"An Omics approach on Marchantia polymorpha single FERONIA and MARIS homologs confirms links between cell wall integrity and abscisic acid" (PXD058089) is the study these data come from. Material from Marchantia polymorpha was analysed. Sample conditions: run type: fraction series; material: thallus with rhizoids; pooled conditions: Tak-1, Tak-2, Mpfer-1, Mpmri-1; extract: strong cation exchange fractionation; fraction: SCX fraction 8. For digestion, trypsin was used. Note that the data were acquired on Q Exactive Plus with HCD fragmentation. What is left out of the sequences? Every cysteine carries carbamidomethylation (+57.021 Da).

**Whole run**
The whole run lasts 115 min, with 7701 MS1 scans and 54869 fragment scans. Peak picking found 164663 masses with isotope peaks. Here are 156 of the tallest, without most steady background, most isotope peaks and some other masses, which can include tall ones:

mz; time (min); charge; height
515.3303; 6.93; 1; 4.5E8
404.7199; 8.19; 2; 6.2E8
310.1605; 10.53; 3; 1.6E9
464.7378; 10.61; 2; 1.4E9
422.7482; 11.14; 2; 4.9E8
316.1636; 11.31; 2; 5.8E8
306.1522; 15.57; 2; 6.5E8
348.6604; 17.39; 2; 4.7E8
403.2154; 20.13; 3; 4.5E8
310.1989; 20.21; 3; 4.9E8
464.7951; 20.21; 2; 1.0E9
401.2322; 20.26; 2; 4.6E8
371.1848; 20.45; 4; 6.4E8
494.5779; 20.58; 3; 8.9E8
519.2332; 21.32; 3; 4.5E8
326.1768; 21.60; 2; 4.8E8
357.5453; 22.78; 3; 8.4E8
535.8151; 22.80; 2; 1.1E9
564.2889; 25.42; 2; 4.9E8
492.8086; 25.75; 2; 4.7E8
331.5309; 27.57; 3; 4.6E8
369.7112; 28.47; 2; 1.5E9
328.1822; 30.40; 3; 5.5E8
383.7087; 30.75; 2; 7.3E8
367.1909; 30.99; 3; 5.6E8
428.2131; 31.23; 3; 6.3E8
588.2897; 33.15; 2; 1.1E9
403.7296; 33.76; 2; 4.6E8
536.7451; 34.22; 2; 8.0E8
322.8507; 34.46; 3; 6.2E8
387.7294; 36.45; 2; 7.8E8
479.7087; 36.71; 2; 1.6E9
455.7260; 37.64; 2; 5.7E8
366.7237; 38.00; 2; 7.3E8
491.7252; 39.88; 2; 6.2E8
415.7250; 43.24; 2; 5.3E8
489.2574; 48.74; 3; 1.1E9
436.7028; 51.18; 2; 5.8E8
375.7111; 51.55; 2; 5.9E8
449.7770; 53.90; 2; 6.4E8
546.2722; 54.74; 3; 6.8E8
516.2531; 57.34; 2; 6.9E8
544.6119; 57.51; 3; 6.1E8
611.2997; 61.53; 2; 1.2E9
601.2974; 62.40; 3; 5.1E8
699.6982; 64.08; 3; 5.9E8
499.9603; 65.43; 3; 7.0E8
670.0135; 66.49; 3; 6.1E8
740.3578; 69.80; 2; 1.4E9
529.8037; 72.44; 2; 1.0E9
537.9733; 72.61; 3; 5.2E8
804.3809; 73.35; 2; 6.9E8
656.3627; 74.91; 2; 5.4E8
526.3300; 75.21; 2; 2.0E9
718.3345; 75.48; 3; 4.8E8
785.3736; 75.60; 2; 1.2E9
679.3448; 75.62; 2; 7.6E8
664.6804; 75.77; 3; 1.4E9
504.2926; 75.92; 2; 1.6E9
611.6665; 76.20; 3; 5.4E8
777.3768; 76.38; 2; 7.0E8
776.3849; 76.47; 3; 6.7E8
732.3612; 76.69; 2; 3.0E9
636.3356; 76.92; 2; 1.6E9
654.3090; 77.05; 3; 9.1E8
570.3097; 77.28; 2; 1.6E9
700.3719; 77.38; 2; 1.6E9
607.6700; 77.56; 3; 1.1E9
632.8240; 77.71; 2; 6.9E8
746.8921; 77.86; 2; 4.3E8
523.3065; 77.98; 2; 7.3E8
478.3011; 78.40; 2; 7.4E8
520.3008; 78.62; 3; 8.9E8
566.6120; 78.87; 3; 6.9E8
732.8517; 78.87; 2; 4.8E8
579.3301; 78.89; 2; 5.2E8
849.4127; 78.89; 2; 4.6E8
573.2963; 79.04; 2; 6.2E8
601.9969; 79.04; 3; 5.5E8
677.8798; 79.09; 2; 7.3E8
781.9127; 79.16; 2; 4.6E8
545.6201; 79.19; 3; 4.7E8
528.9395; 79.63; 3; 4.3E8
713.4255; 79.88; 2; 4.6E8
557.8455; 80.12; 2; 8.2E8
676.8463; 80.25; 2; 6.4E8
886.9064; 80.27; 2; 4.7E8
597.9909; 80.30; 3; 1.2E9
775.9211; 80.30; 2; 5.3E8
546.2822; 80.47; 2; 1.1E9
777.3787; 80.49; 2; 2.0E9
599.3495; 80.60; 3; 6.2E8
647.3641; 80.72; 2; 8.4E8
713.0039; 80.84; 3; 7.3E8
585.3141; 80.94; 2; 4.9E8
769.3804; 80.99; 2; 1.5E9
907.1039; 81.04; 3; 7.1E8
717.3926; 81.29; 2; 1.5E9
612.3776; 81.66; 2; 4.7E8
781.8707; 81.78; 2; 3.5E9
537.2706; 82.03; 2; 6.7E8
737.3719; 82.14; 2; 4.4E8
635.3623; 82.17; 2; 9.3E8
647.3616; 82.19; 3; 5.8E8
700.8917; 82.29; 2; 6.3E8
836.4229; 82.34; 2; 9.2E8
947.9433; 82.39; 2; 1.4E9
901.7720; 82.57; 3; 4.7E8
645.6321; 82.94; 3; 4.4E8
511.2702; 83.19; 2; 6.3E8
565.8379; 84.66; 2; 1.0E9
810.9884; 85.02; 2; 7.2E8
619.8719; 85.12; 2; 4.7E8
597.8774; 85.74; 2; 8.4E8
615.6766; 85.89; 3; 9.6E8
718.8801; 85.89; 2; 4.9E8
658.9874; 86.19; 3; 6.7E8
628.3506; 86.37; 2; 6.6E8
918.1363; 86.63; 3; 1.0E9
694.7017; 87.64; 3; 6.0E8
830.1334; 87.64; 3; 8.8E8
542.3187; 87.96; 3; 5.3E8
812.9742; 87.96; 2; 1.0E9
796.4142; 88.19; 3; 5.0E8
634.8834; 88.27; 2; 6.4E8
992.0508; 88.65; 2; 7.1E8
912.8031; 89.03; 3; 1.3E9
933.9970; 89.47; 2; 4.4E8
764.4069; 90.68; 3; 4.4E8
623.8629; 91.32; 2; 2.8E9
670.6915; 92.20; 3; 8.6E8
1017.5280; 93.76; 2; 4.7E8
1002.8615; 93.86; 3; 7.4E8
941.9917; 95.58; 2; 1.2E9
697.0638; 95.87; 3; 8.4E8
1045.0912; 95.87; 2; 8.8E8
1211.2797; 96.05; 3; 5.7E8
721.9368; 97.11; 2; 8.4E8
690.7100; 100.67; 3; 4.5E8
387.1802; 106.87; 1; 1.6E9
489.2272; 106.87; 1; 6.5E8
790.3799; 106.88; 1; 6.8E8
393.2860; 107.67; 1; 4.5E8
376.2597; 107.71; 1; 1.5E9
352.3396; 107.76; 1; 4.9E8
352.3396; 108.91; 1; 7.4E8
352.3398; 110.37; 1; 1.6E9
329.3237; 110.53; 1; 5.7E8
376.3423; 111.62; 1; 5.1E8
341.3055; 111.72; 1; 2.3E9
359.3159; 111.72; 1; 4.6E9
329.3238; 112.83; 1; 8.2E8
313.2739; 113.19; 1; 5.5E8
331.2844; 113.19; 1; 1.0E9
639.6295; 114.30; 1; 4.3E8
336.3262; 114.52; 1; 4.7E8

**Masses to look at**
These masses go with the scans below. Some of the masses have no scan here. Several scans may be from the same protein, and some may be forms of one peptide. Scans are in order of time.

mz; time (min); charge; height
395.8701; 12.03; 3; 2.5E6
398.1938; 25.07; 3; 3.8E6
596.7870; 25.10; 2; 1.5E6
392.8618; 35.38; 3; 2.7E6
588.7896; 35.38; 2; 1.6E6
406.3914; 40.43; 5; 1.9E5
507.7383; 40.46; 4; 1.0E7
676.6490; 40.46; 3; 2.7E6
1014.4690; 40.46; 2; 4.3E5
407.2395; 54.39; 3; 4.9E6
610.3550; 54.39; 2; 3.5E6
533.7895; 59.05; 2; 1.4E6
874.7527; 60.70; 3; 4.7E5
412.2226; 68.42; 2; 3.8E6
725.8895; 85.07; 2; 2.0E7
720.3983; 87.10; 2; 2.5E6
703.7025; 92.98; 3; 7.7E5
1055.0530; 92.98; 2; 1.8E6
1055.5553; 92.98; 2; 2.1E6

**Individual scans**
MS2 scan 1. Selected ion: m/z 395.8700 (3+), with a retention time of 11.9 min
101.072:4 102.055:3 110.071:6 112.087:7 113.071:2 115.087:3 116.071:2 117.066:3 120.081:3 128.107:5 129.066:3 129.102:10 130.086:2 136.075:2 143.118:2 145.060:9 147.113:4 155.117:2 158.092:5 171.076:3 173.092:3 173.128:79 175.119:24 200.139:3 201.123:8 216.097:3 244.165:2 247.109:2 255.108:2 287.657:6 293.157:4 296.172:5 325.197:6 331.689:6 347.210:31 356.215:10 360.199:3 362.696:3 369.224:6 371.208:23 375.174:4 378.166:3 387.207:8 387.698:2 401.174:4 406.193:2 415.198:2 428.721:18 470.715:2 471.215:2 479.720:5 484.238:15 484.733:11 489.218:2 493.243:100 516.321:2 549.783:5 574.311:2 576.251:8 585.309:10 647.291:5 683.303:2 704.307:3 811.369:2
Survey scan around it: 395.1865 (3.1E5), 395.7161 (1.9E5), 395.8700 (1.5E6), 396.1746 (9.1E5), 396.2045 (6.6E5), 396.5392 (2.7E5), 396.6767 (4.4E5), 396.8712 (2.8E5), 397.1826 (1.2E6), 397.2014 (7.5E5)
Call: SIEDRPQGQR (prob. 0.99)
From: ATP-dependent RNA helicase (Mp_7g07740, A0AAF6BX69)
Marked peaks: 493.243 is y8^2+, 173.128 is a2, 175.119 is y1, 371.208 is y6^2+, 428.721 is y7^2+, 484.238 is y8-H2O^2+, 484.733 is y8-NH3^2+, 585.309 is y5, 201.123 is b2, 112.087 is R-NH3 immonium, 549.783 is y9^2+, 158.092 is y1-NH3, 401.174 is int EDR, 293.157 is y5^2+, 101.072 is Q immonium, 102.055 is E immonium, 360.199 is y3, 362.696 is y6-NH3^2+

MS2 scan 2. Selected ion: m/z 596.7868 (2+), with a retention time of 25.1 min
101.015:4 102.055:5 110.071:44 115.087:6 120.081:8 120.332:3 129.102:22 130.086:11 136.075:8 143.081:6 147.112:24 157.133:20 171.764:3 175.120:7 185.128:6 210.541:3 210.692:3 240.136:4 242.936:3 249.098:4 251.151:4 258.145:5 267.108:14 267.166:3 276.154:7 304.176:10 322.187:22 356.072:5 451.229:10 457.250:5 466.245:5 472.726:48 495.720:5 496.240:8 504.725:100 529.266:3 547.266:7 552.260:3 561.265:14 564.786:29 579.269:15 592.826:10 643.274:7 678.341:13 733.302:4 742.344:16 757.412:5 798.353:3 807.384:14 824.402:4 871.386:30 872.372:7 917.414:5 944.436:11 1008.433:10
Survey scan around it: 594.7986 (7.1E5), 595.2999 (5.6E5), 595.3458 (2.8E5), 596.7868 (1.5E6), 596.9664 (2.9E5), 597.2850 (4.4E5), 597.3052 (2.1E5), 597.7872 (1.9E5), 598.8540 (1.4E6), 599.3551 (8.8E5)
Call: ALHEVM[+15.9949]GYEK (prob. 0.99)
From: ATP-dependent RNA helicase (Mp_7g07740, A0AAF6BX69)
Marked peaks: 504.725 is y8^2+, 472.726 is y8-CH4SO^2+, 110.071 is H immonium, 871.386 is y7, 564.786 is precursor-CH4SO^2+, 147.112 is y1, 322.187 is b3, 129.102 is y1-H2O, 157.133 is a2, 742.344 is y6, 561.265 is y9^2+, 807.384 is y7-CH4SO, 267.108 is int HE, 678.341 is y6-CH4SO, 130.086 is y1-NH3, 1008.433 is y8, 451.229 is b4, 304.176 is b3-H2O, 136.075 is Y immonium, 496.240 is y4, 643.274 is y5, 276.154 is y2, 185.128 is b2, 495.720 is y8-H2O^2+, 258.145 is y2-H2O, 917.414 is b8, 102.055 is E immonium, 251.151 is int LH, 249.098 is int HE-H2O, 552.260 is y9-H2O^2+, 529.266 is y9-CH4SO^2+

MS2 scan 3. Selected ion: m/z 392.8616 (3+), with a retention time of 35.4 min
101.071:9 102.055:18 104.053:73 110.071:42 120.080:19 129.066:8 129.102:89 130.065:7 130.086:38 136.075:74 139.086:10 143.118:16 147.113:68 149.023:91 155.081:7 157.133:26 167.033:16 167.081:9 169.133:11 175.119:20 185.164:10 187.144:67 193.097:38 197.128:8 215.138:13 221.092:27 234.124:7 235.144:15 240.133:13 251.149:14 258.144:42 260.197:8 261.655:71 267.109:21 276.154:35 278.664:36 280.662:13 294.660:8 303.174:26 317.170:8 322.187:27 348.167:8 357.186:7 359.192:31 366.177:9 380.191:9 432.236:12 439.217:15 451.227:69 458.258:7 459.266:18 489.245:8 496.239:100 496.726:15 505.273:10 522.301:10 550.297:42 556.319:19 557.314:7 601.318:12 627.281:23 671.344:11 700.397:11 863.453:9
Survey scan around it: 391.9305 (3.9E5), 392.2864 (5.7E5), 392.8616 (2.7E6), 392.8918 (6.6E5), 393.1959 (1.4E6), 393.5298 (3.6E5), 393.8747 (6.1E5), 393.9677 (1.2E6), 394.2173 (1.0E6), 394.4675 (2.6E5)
Against scan 2, the neutral mass is about 16.00 Da lighter. Shared peaks include scan 2's b3, b4, y1, y2 and y4. Shifted by that mass, divided by the ion's charge: scan 2's y5 to 627.281, y8^2+ to 496.726.
Call: ALHEVMGYEK (prob. 0.99)
From: ATP-dependent RNA helicase (Mp_7g07740, A0AAF6BX69)
Marked peaks: 496.239 is y4, 129.102 is y1-H2O, 136.075 is Y immonium, 104.053 is M immonium, 451.227 is b4, 147.113 is y1, 258.144 is y2-H2O, 110.071 is H immonium, 550.297 is b5, 193.097 is int GY-CO, 130.086 is y1-NH3, 276.154 is y2, 322.187 is b3, 221.092 is int GY, 157.133 is a2, 627.281 is y5, 267.109 is int HE, 102.055 is E immonium, 496.726 is y8^2+, 439.217 is y3, 251.149 is int LH, 522.301 is a5, 380.191 is int LHE, 366.177 is int HEV, 348.167 is int HEV-H2O

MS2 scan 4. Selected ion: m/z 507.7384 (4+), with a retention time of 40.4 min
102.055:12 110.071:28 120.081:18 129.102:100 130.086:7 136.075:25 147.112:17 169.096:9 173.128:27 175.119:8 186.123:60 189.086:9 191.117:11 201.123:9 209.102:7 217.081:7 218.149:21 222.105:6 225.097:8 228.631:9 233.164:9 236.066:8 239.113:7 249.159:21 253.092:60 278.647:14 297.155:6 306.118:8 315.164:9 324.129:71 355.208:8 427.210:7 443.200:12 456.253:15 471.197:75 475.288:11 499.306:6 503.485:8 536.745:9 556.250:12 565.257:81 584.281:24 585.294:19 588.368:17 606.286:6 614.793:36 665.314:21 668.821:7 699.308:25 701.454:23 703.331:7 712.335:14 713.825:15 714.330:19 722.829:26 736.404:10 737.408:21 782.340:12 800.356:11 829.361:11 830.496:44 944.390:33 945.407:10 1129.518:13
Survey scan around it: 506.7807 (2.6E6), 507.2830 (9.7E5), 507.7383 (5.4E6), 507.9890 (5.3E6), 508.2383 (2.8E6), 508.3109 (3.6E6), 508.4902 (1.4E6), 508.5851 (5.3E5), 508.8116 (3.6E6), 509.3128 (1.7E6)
Call: DHAFIDTVGKDDEETHAK (prob. 0.99)
From: ATP-dependent RNA helicase (Mp_7g07740, A0AAF6BX69)
Marked peaks: 129.102 is y1-H2O, 565.257 is y10^2+, 471.197 is b4, 324.129 is b3, 253.092 is b2, 186.123 is int GK, 614.793 is y11^2+, 944.390 is y8, 110.071 is H immonium, 722.829 is y13^2+, 699.308 is b6, 584.281 is b5, 218.149 is y2, 665.314 is y12^2+, 585.294 is y5, 714.330 is y13-H2O^2+ M+1, 120.081 is F immonium, 147.112 is y1, 456.253 is y4, 713.825 is y13-H2O^2+, 782.340 is b7-H2O, 556.250 is y10-H2O^2+, 102.055 is E immonium, 443.200 is a4, 800.356 is b7, 829.361 is y7, 201.123 is y2-NH3, 536.745 is y9^2+, 228.631 is y4^2+, 189.086 is int DT-CO, 306.118 is b3-H2O, 355.208 is y3, 225.097 is a2, 503.485 is precursor-NH3^4+, 217.081 is int DT, 239.113 is int TH, 130.086 is y1-NH3, 209.102 is int HA

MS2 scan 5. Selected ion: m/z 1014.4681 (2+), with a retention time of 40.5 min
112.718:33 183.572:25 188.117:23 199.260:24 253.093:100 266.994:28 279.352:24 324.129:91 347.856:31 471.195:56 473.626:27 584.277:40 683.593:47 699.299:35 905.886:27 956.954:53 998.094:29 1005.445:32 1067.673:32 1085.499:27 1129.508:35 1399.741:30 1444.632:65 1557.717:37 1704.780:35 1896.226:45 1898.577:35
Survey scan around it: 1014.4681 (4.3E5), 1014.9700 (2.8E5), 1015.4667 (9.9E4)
The same neutral mass as scan 4, at another charge and at about the same time. The peaks in common include scan 4's b2, b3, b4, b5 and b6.
Call: DHAFIDTVGKDDEETHAK (prob. 0.90)
From: ATP-dependent RNA helicase (Mp_7g07740, A0AAF6BX69)
Marked peaks: 253.093 is b2, 324.129 is b3, 1444.632 is y13, 471.195 is b4, 956.954 is y17^2+, 584.277 is b5, 1557.717 is y14, 1129.508 is y10, 699.299 is b6, 1704.780 is y15, 1005.445 is precursor-H2O^2+, 905.886 is b16^2+

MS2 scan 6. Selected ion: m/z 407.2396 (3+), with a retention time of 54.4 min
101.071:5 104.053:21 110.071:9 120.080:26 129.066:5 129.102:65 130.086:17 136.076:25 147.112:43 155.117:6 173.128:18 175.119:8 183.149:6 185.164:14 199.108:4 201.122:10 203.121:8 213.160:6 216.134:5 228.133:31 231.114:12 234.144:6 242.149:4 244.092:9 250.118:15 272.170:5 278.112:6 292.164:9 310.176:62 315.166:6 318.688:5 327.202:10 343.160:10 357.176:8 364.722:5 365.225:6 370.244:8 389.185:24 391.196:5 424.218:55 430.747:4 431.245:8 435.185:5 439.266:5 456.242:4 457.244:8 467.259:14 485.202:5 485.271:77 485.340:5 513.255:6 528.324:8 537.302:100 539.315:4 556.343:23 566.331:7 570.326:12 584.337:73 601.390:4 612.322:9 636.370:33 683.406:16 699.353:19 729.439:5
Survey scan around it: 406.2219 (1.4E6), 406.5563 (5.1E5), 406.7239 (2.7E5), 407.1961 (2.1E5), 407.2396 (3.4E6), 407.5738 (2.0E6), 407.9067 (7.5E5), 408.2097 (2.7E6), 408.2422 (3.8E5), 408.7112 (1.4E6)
Call: KLGADVVINYK (prob. 0.99)
From: Enoyl reductase (ER) domain-containing protein (AXG93_620s1240, A0A176VRH3)
Marked peaks: 537.302 is y4, 485.271 is b5, 584.337 is b6, 129.102 is y1-H2O, 310.176 is y2, 424.218 is y3, 147.112 is y1, 636.370 is y5, 228.133 is int IN, 136.076 is Y immonium, 556.343 is a6, 130.086 is y1-NH3, 683.406 is b7, 250.118 is int NY-CO, 467.259 is b5-H2O, 185.164 is int VI-CO, 327.202 is int VIN, 343.160 is int GADV, 292.164 is y2-H2O, 244.092 is int GAD, 357.176 is int LGAD, 370.244 is b4, 566.331 is b6-H2O, 278.112 is int NY, 213.160 is int VI, 101.071 is int GA-CO, 391.196 is int INY, 129.066 is int GA, 318.688 is y5^2+, 242.149 is int LGA

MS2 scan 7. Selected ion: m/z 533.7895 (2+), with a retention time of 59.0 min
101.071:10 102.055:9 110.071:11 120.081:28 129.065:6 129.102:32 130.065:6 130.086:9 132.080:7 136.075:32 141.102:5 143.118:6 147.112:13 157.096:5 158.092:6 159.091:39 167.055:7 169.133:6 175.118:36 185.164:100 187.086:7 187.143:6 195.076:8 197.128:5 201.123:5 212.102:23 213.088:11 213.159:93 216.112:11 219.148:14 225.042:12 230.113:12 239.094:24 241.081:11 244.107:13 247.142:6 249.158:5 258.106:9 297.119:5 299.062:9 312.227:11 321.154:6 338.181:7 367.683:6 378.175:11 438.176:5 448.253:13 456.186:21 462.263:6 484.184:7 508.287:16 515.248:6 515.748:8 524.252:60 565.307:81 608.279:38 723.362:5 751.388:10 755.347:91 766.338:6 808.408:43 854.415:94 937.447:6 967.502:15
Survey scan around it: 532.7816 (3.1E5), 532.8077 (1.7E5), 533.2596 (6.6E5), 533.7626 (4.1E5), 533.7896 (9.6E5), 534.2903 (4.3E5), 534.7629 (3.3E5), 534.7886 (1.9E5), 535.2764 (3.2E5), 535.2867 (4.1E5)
Call: VLVFCTTAR (prob. 0.99)
From: ATP-dependent RNA helicase (Mp_7g07740, A0AAF6BX69)
Marked peaks: 185.164 is a2, 854.415 is y7, 213.159 is b2, 755.347 is y6, 608.279 is y5, 175.118 is y1, 120.081 is F immonium, 967.502 is y8, 219.148 is int VF-CO, 448.253 is y4, 312.227 is b3, 216.112 is y4-NH3^2+, 378.175 is y6^2+, 247.142 is int VF, 158.092 is y1-NH3
Probably co-isolated: QEGWGGLYR (2+), giving 258.106 is b2, 338.181 is y2, 508.287 is y4, 565.307 is y5, 751.388 is y6, 808.408 is y7, 937.447 is y8

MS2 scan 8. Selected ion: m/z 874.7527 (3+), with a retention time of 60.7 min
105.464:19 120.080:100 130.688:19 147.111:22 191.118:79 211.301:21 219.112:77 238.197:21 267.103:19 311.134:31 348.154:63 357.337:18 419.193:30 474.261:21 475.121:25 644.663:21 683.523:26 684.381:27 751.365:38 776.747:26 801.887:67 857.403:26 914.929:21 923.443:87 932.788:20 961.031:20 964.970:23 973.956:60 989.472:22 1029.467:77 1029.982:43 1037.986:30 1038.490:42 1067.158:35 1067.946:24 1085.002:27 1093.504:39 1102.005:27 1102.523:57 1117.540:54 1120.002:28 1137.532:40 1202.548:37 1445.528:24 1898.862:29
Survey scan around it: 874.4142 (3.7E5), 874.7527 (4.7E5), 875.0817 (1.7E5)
Call: FAEAQQTGWTGNNVSNEVEQQRK picked at isotope +1 (prob. 0.90)
From: ATP-dependent RNA helicase (Mp_7g07740, A0AAF6BX69)
Marked peaks: 120.080 is F immonium, 923.443 is y16^2+, 191.118 is a2, 219.112 is b2, 1029.467 is y18-NH3^2+, 801.887 is y14^2+, 348.154 is b3, 973.956 is y17^2+, 1117.540 is y9, 1038.490 is y18^2+ M+1, 1137.532 is y20^2+, 1093.504 is y19-NH3^2+, 751.365 is y13^2+, 419.193 is b4, 1037.986 is y18^2+, 1102.005 is y19^2+, 964.970 is y17-H2O^2+, 147.111 is y1, 914.929 is y16-NH3^2+

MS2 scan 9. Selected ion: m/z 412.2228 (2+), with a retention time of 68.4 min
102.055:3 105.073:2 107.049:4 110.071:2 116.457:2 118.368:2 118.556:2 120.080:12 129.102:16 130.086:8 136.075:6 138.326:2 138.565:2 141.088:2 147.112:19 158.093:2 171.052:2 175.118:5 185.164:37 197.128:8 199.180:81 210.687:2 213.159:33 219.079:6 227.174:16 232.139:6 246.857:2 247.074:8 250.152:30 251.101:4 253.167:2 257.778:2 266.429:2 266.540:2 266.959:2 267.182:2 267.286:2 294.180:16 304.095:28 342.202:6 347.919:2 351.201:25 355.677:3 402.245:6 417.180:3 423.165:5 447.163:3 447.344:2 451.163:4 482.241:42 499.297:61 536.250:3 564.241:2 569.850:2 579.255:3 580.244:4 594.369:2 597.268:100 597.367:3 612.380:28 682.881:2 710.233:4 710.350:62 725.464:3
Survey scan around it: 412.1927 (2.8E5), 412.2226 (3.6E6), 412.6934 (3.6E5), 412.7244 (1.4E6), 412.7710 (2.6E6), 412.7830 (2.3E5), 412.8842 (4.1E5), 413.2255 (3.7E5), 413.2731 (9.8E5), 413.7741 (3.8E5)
Call: LLDMGFK (prob. 0.99)
From: ATP-dependent RNA helicase (Mp_7g07740, A0AAF6BX69)
Marked peaks: 597.268 is y5, 199.180 is a2, 710.350 is y6, 482.241 is y4, 304.095 is int DMG, 351.201 is y3, 147.112 is y1, 294.180 is y2, 227.174 is b2, 129.102 is y1-H2O, 120.080 is F immonium, 130.086 is y1-NH3, 247.074 is int DM, 219.079 is int DM-CO, 342.202 is b3, 451.163 is int DMGF, 580.244 is y5-NH3, 417.180 is int LDMG, 579.255 is y5-H2O, 355.677 is y6^2+
Probably co-isolated: VILPGLGR (2+), giving 175.118 is y1, 213.159 is b2, 232.139 is y2, 402.245 is y4, 499.297 is y5, 612.380 is y6, 725.464 is y7

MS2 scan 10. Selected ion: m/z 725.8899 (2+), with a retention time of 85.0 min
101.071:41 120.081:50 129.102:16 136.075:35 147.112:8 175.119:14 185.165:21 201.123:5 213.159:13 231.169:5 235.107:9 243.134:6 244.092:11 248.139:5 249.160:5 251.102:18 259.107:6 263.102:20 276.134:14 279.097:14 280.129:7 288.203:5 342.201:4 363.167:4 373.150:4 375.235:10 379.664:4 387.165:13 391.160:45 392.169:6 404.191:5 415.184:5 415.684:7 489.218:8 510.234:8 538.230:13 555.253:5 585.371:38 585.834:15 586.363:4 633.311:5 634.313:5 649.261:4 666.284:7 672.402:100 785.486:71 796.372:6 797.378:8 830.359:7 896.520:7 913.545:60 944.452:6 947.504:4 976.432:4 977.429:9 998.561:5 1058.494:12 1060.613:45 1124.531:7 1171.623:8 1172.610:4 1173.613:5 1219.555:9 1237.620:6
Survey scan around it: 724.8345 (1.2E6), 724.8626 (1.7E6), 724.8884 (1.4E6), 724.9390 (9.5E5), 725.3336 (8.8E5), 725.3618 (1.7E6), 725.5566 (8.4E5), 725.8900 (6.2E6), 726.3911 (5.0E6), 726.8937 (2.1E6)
Call: FDQFQISPLSIR (prob. 0.99)
From: ATP-dependent RNA helicase (Mp_7g07740, A0AAF6BX69)
Marked peaks: 672.402 is y6, 785.486 is y7, 913.545 is y8, 120.081 is F immonium, 391.160 is b3, 1060.613 is y9, 101.071 is Q immonium, 585.371 is y5, 263.102 is b2, 585.834 is y10-H2O^2+, 276.134 is int QF, 175.119 is y1, 538.230 is b4, 244.092 is int DQ, 375.235 is y3, 235.107 is a2, 510.234 is a4, 896.520 is y8-NH3, 666.284 is b5, 288.203 is y2, 404.191 is int QFQ, 201.123 is int IS, 248.139 is int QF-CO, 373.150 is b3-H2O, 363.167 is a3, 649.261 is b5-NH3

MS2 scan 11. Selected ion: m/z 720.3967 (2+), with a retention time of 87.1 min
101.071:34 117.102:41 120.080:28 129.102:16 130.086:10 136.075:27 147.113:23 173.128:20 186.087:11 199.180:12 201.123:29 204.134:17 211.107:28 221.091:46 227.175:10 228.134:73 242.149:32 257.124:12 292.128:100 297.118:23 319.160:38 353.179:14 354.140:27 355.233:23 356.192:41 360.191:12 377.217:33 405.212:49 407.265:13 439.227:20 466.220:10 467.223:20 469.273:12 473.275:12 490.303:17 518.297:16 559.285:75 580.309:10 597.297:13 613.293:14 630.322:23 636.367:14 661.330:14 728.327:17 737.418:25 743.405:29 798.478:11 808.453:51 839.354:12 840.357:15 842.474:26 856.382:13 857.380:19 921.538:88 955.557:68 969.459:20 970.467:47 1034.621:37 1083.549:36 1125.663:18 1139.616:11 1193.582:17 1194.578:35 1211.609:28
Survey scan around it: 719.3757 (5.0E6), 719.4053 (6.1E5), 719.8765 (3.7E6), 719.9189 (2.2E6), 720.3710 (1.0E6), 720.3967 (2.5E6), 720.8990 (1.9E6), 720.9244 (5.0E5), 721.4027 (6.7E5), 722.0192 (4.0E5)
Call: EGQGILVLAPWEK (prob. 0.99)
From: ATP-dependent RNA helicase (Mp_7g07740, A0AAF6BX69)
Marked peaks: 559.285 is y4, 955.557 is y8, 356.192 is int GQGI, 101.071 is Q immonium, 743.405 is y6, 354.140 is b4-H2O, 842.474 is y7, 630.322 is y5, 297.118 is b3-H2O, 147.113 is y1, 467.223 is b5-H2O, 1125.663 is y10, 129.102 is y1-H2O, 613.293 is y5-NH3, 469.273 is y8-H2O^2+, 130.086 is y1-NH3, 580.309 is b6-H2O

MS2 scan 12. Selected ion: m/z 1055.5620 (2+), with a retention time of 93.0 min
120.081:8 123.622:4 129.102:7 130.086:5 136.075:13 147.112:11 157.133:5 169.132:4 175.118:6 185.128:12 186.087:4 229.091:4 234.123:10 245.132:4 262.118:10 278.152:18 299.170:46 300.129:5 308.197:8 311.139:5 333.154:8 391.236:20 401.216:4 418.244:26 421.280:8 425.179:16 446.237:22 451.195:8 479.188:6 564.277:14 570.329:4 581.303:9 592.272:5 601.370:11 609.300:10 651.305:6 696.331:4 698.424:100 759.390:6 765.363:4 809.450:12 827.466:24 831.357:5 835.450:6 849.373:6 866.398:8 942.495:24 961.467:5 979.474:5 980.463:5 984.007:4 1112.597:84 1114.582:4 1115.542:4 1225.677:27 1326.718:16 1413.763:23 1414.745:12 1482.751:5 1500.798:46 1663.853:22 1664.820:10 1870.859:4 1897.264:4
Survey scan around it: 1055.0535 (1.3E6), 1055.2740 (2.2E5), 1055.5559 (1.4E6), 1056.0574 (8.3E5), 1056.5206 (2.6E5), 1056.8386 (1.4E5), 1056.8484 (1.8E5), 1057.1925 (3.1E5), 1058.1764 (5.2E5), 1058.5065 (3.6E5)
Call: LANFYSSTLGLDEPPLLMK picked at isotope +1 (prob. 0.90)
From: ATP-dependent RNA helicase (Mp_7g07740, A0AAF6BX69)
Marked peaks: 698.424 is y6, 1112.597 is y10, 299.170 is b3, 1500.798 is y14, 1225.677 is y11, 418.244 is a4, 942.495 is y8, 827.466 is y7, 1413.763 is y13, 1663.853 is y15, 446.237 is b4, 391.236 is y3, 278.152 is y2, 425.179 is int NFY, 1326.718 is y12, 136.075 is Y immonium, 185.128 is b2, 809.450 is y7-H2O, 147.112 is y1, 601.370 is y5, 609.300 is b5, 234.123 is int NF-CO, 262.118 is int NF, 581.303 is a5, 120.081 is F immonium, 421.280 is int PPLL, 308.197 is int PPL, 333.154 is int ANF, 866.398 is b8-H2O, 129.102 is y1-H2O, 979.474 is b9-H2O, 130.086 is y1-NH3, 592.272 is b5-NH3, 157.133 is a2, 311.139 is int FY, 980.463 is b9-NH3, 186.087 is int AN, 696.331 is b6, 245.132 is int LM

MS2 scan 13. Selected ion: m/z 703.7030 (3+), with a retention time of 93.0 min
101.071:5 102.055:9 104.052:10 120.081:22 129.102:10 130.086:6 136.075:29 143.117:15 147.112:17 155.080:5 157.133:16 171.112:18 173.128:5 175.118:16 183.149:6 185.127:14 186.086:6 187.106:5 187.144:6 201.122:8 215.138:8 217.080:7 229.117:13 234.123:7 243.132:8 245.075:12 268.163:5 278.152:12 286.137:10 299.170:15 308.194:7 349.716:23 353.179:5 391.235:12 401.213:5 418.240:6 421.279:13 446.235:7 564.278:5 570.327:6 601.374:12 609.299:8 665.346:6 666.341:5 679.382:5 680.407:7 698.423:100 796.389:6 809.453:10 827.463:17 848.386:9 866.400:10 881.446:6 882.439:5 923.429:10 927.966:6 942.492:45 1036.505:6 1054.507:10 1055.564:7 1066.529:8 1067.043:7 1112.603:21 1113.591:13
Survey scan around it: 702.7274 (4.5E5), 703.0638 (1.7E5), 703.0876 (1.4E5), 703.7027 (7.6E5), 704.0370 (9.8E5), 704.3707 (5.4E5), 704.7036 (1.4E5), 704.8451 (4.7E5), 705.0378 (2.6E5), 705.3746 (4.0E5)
Call: LANFYSSTLGLDEPPLLMK (prob. 0.99)
From: ATP-dependent RNA helicase (Mp_7g07740, A0AAF6BX69)
Marked peaks: 698.423 is y6, 942.492 is y8, 136.075 is Y immonium, 349.716 is y6^2+, 120.081 is F immonium, 1112.603 is y10, 171.112 is int LG, 827.463 is y7, 147.112 is y1, 157.133 is a2, 299.170 is b3, 143.117 is int LG-CO, 185.127 is b2, 421.279 is int PPLL, 229.117 is int LD, 245.075 is int DE, 601.374 is y5, 391.235 is y3, 278.152 is y2, 286.137 is int GLD, 1054.507 is b10, 866.400 is b8-H2O, 104.052 is M immonium, 809.453 is y7-H2O, 129.102 is y1-H2O, 102.055 is E immonium, 215.138 is int TL, 201.122 is int LD-CO, 609.299 is b5, 217.080 is int DE-CO, 446.235 is b4, 308.194 is int PPL, 130.086 is y1-NH3, 186.086 is int AN, 187.144 is int TL-CO, 418.240 is a4, 1036.505 is b10-H2O

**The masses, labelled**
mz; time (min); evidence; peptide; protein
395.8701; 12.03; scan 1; SIEDRPQGQR; ATP-dependent RNA helicase (A0AAF6BX69)
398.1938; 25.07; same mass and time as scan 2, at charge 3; ALHEVM[+15.9949]GYEK; ATP-dependent RNA helicase (A0AAF6BX69)
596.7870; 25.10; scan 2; ALHEVM[+15.9949]GYEK; ATP-dependent RNA helicase (A0AAF6BX69)
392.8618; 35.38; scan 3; ALHEVMGYEK; ATP-dependent RNA helicase (A0AAF6BX69)
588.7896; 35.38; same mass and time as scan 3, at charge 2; ALHEVMGYEK; ATP-dependent RNA helicase (A0AAF6BX69)
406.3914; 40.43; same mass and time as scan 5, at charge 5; DHAFIDTVGKDDEETHAK; ATP-dependent RNA helicase (A0AAF6BX69)
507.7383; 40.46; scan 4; DHAFIDTVGKDDEETHAK; ATP-dependent RNA helicase (A0AAF6BX69)
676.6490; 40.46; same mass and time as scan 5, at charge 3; DHAFIDTVGKDDEETHAK; ATP-dependent RNA helicase (A0AAF6BX69)
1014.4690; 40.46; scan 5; DHAFIDTVGKDDEETHAK; ATP-dependent RNA helicase (A0AAF6BX69)
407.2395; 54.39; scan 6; KLGADVVINYK; Enoyl reductase (ER) domain-containing protein (A0A176VRH3)
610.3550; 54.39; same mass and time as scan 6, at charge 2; KLGADVVINYK; Enoyl reductase (ER) domain-containing protein (A0A176VRH3)
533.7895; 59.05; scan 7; VLVFCTTAR; ATP-dependent RNA helicase (A0AAF6BX69)
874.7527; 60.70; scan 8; FAEAQQTGWTGNNVSNEVEQQRK picked at isotope +1; ATP-dependent RNA helicase (A0AAF6BX69)
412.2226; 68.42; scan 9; LLDMGFK; ATP-dependent RNA helicase (A0AAF6BX69)
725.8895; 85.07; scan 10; FDQFQISPLSIR; ATP-dependent RNA helicase (A0AAF6BX69)
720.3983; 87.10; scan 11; EGQGILVLAPWEK; ATP-dependent RNA helicase (A0AAF6BX69)
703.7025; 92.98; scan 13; LANFYSSTLGLDEPPLLMK; ATP-dependent RNA helicase (A0AAF6BX69)
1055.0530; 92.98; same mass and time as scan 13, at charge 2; LANFYSSTLGLDEPPLLMK; ATP-dependent RNA helicase (A0AAF6BX69)
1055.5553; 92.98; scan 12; LANFYSSTLGLDEPPLLMK picked at isotope +1; ATP-dependent RNA helicase (A0AAF6BX69)

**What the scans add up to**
- Scans 1, 2, 3, 4, 5, 7, 8, 9, 10, 11, 12 and 13: 9 peptides of ATP-dependent RNA helicase (Mp_7g07740, A0AAF6BX69). These scans cover residues 278-287, 357-379, 404-425, 570-576, 614-631, 664-672, 759-771 and 837-855 of its 871 residues.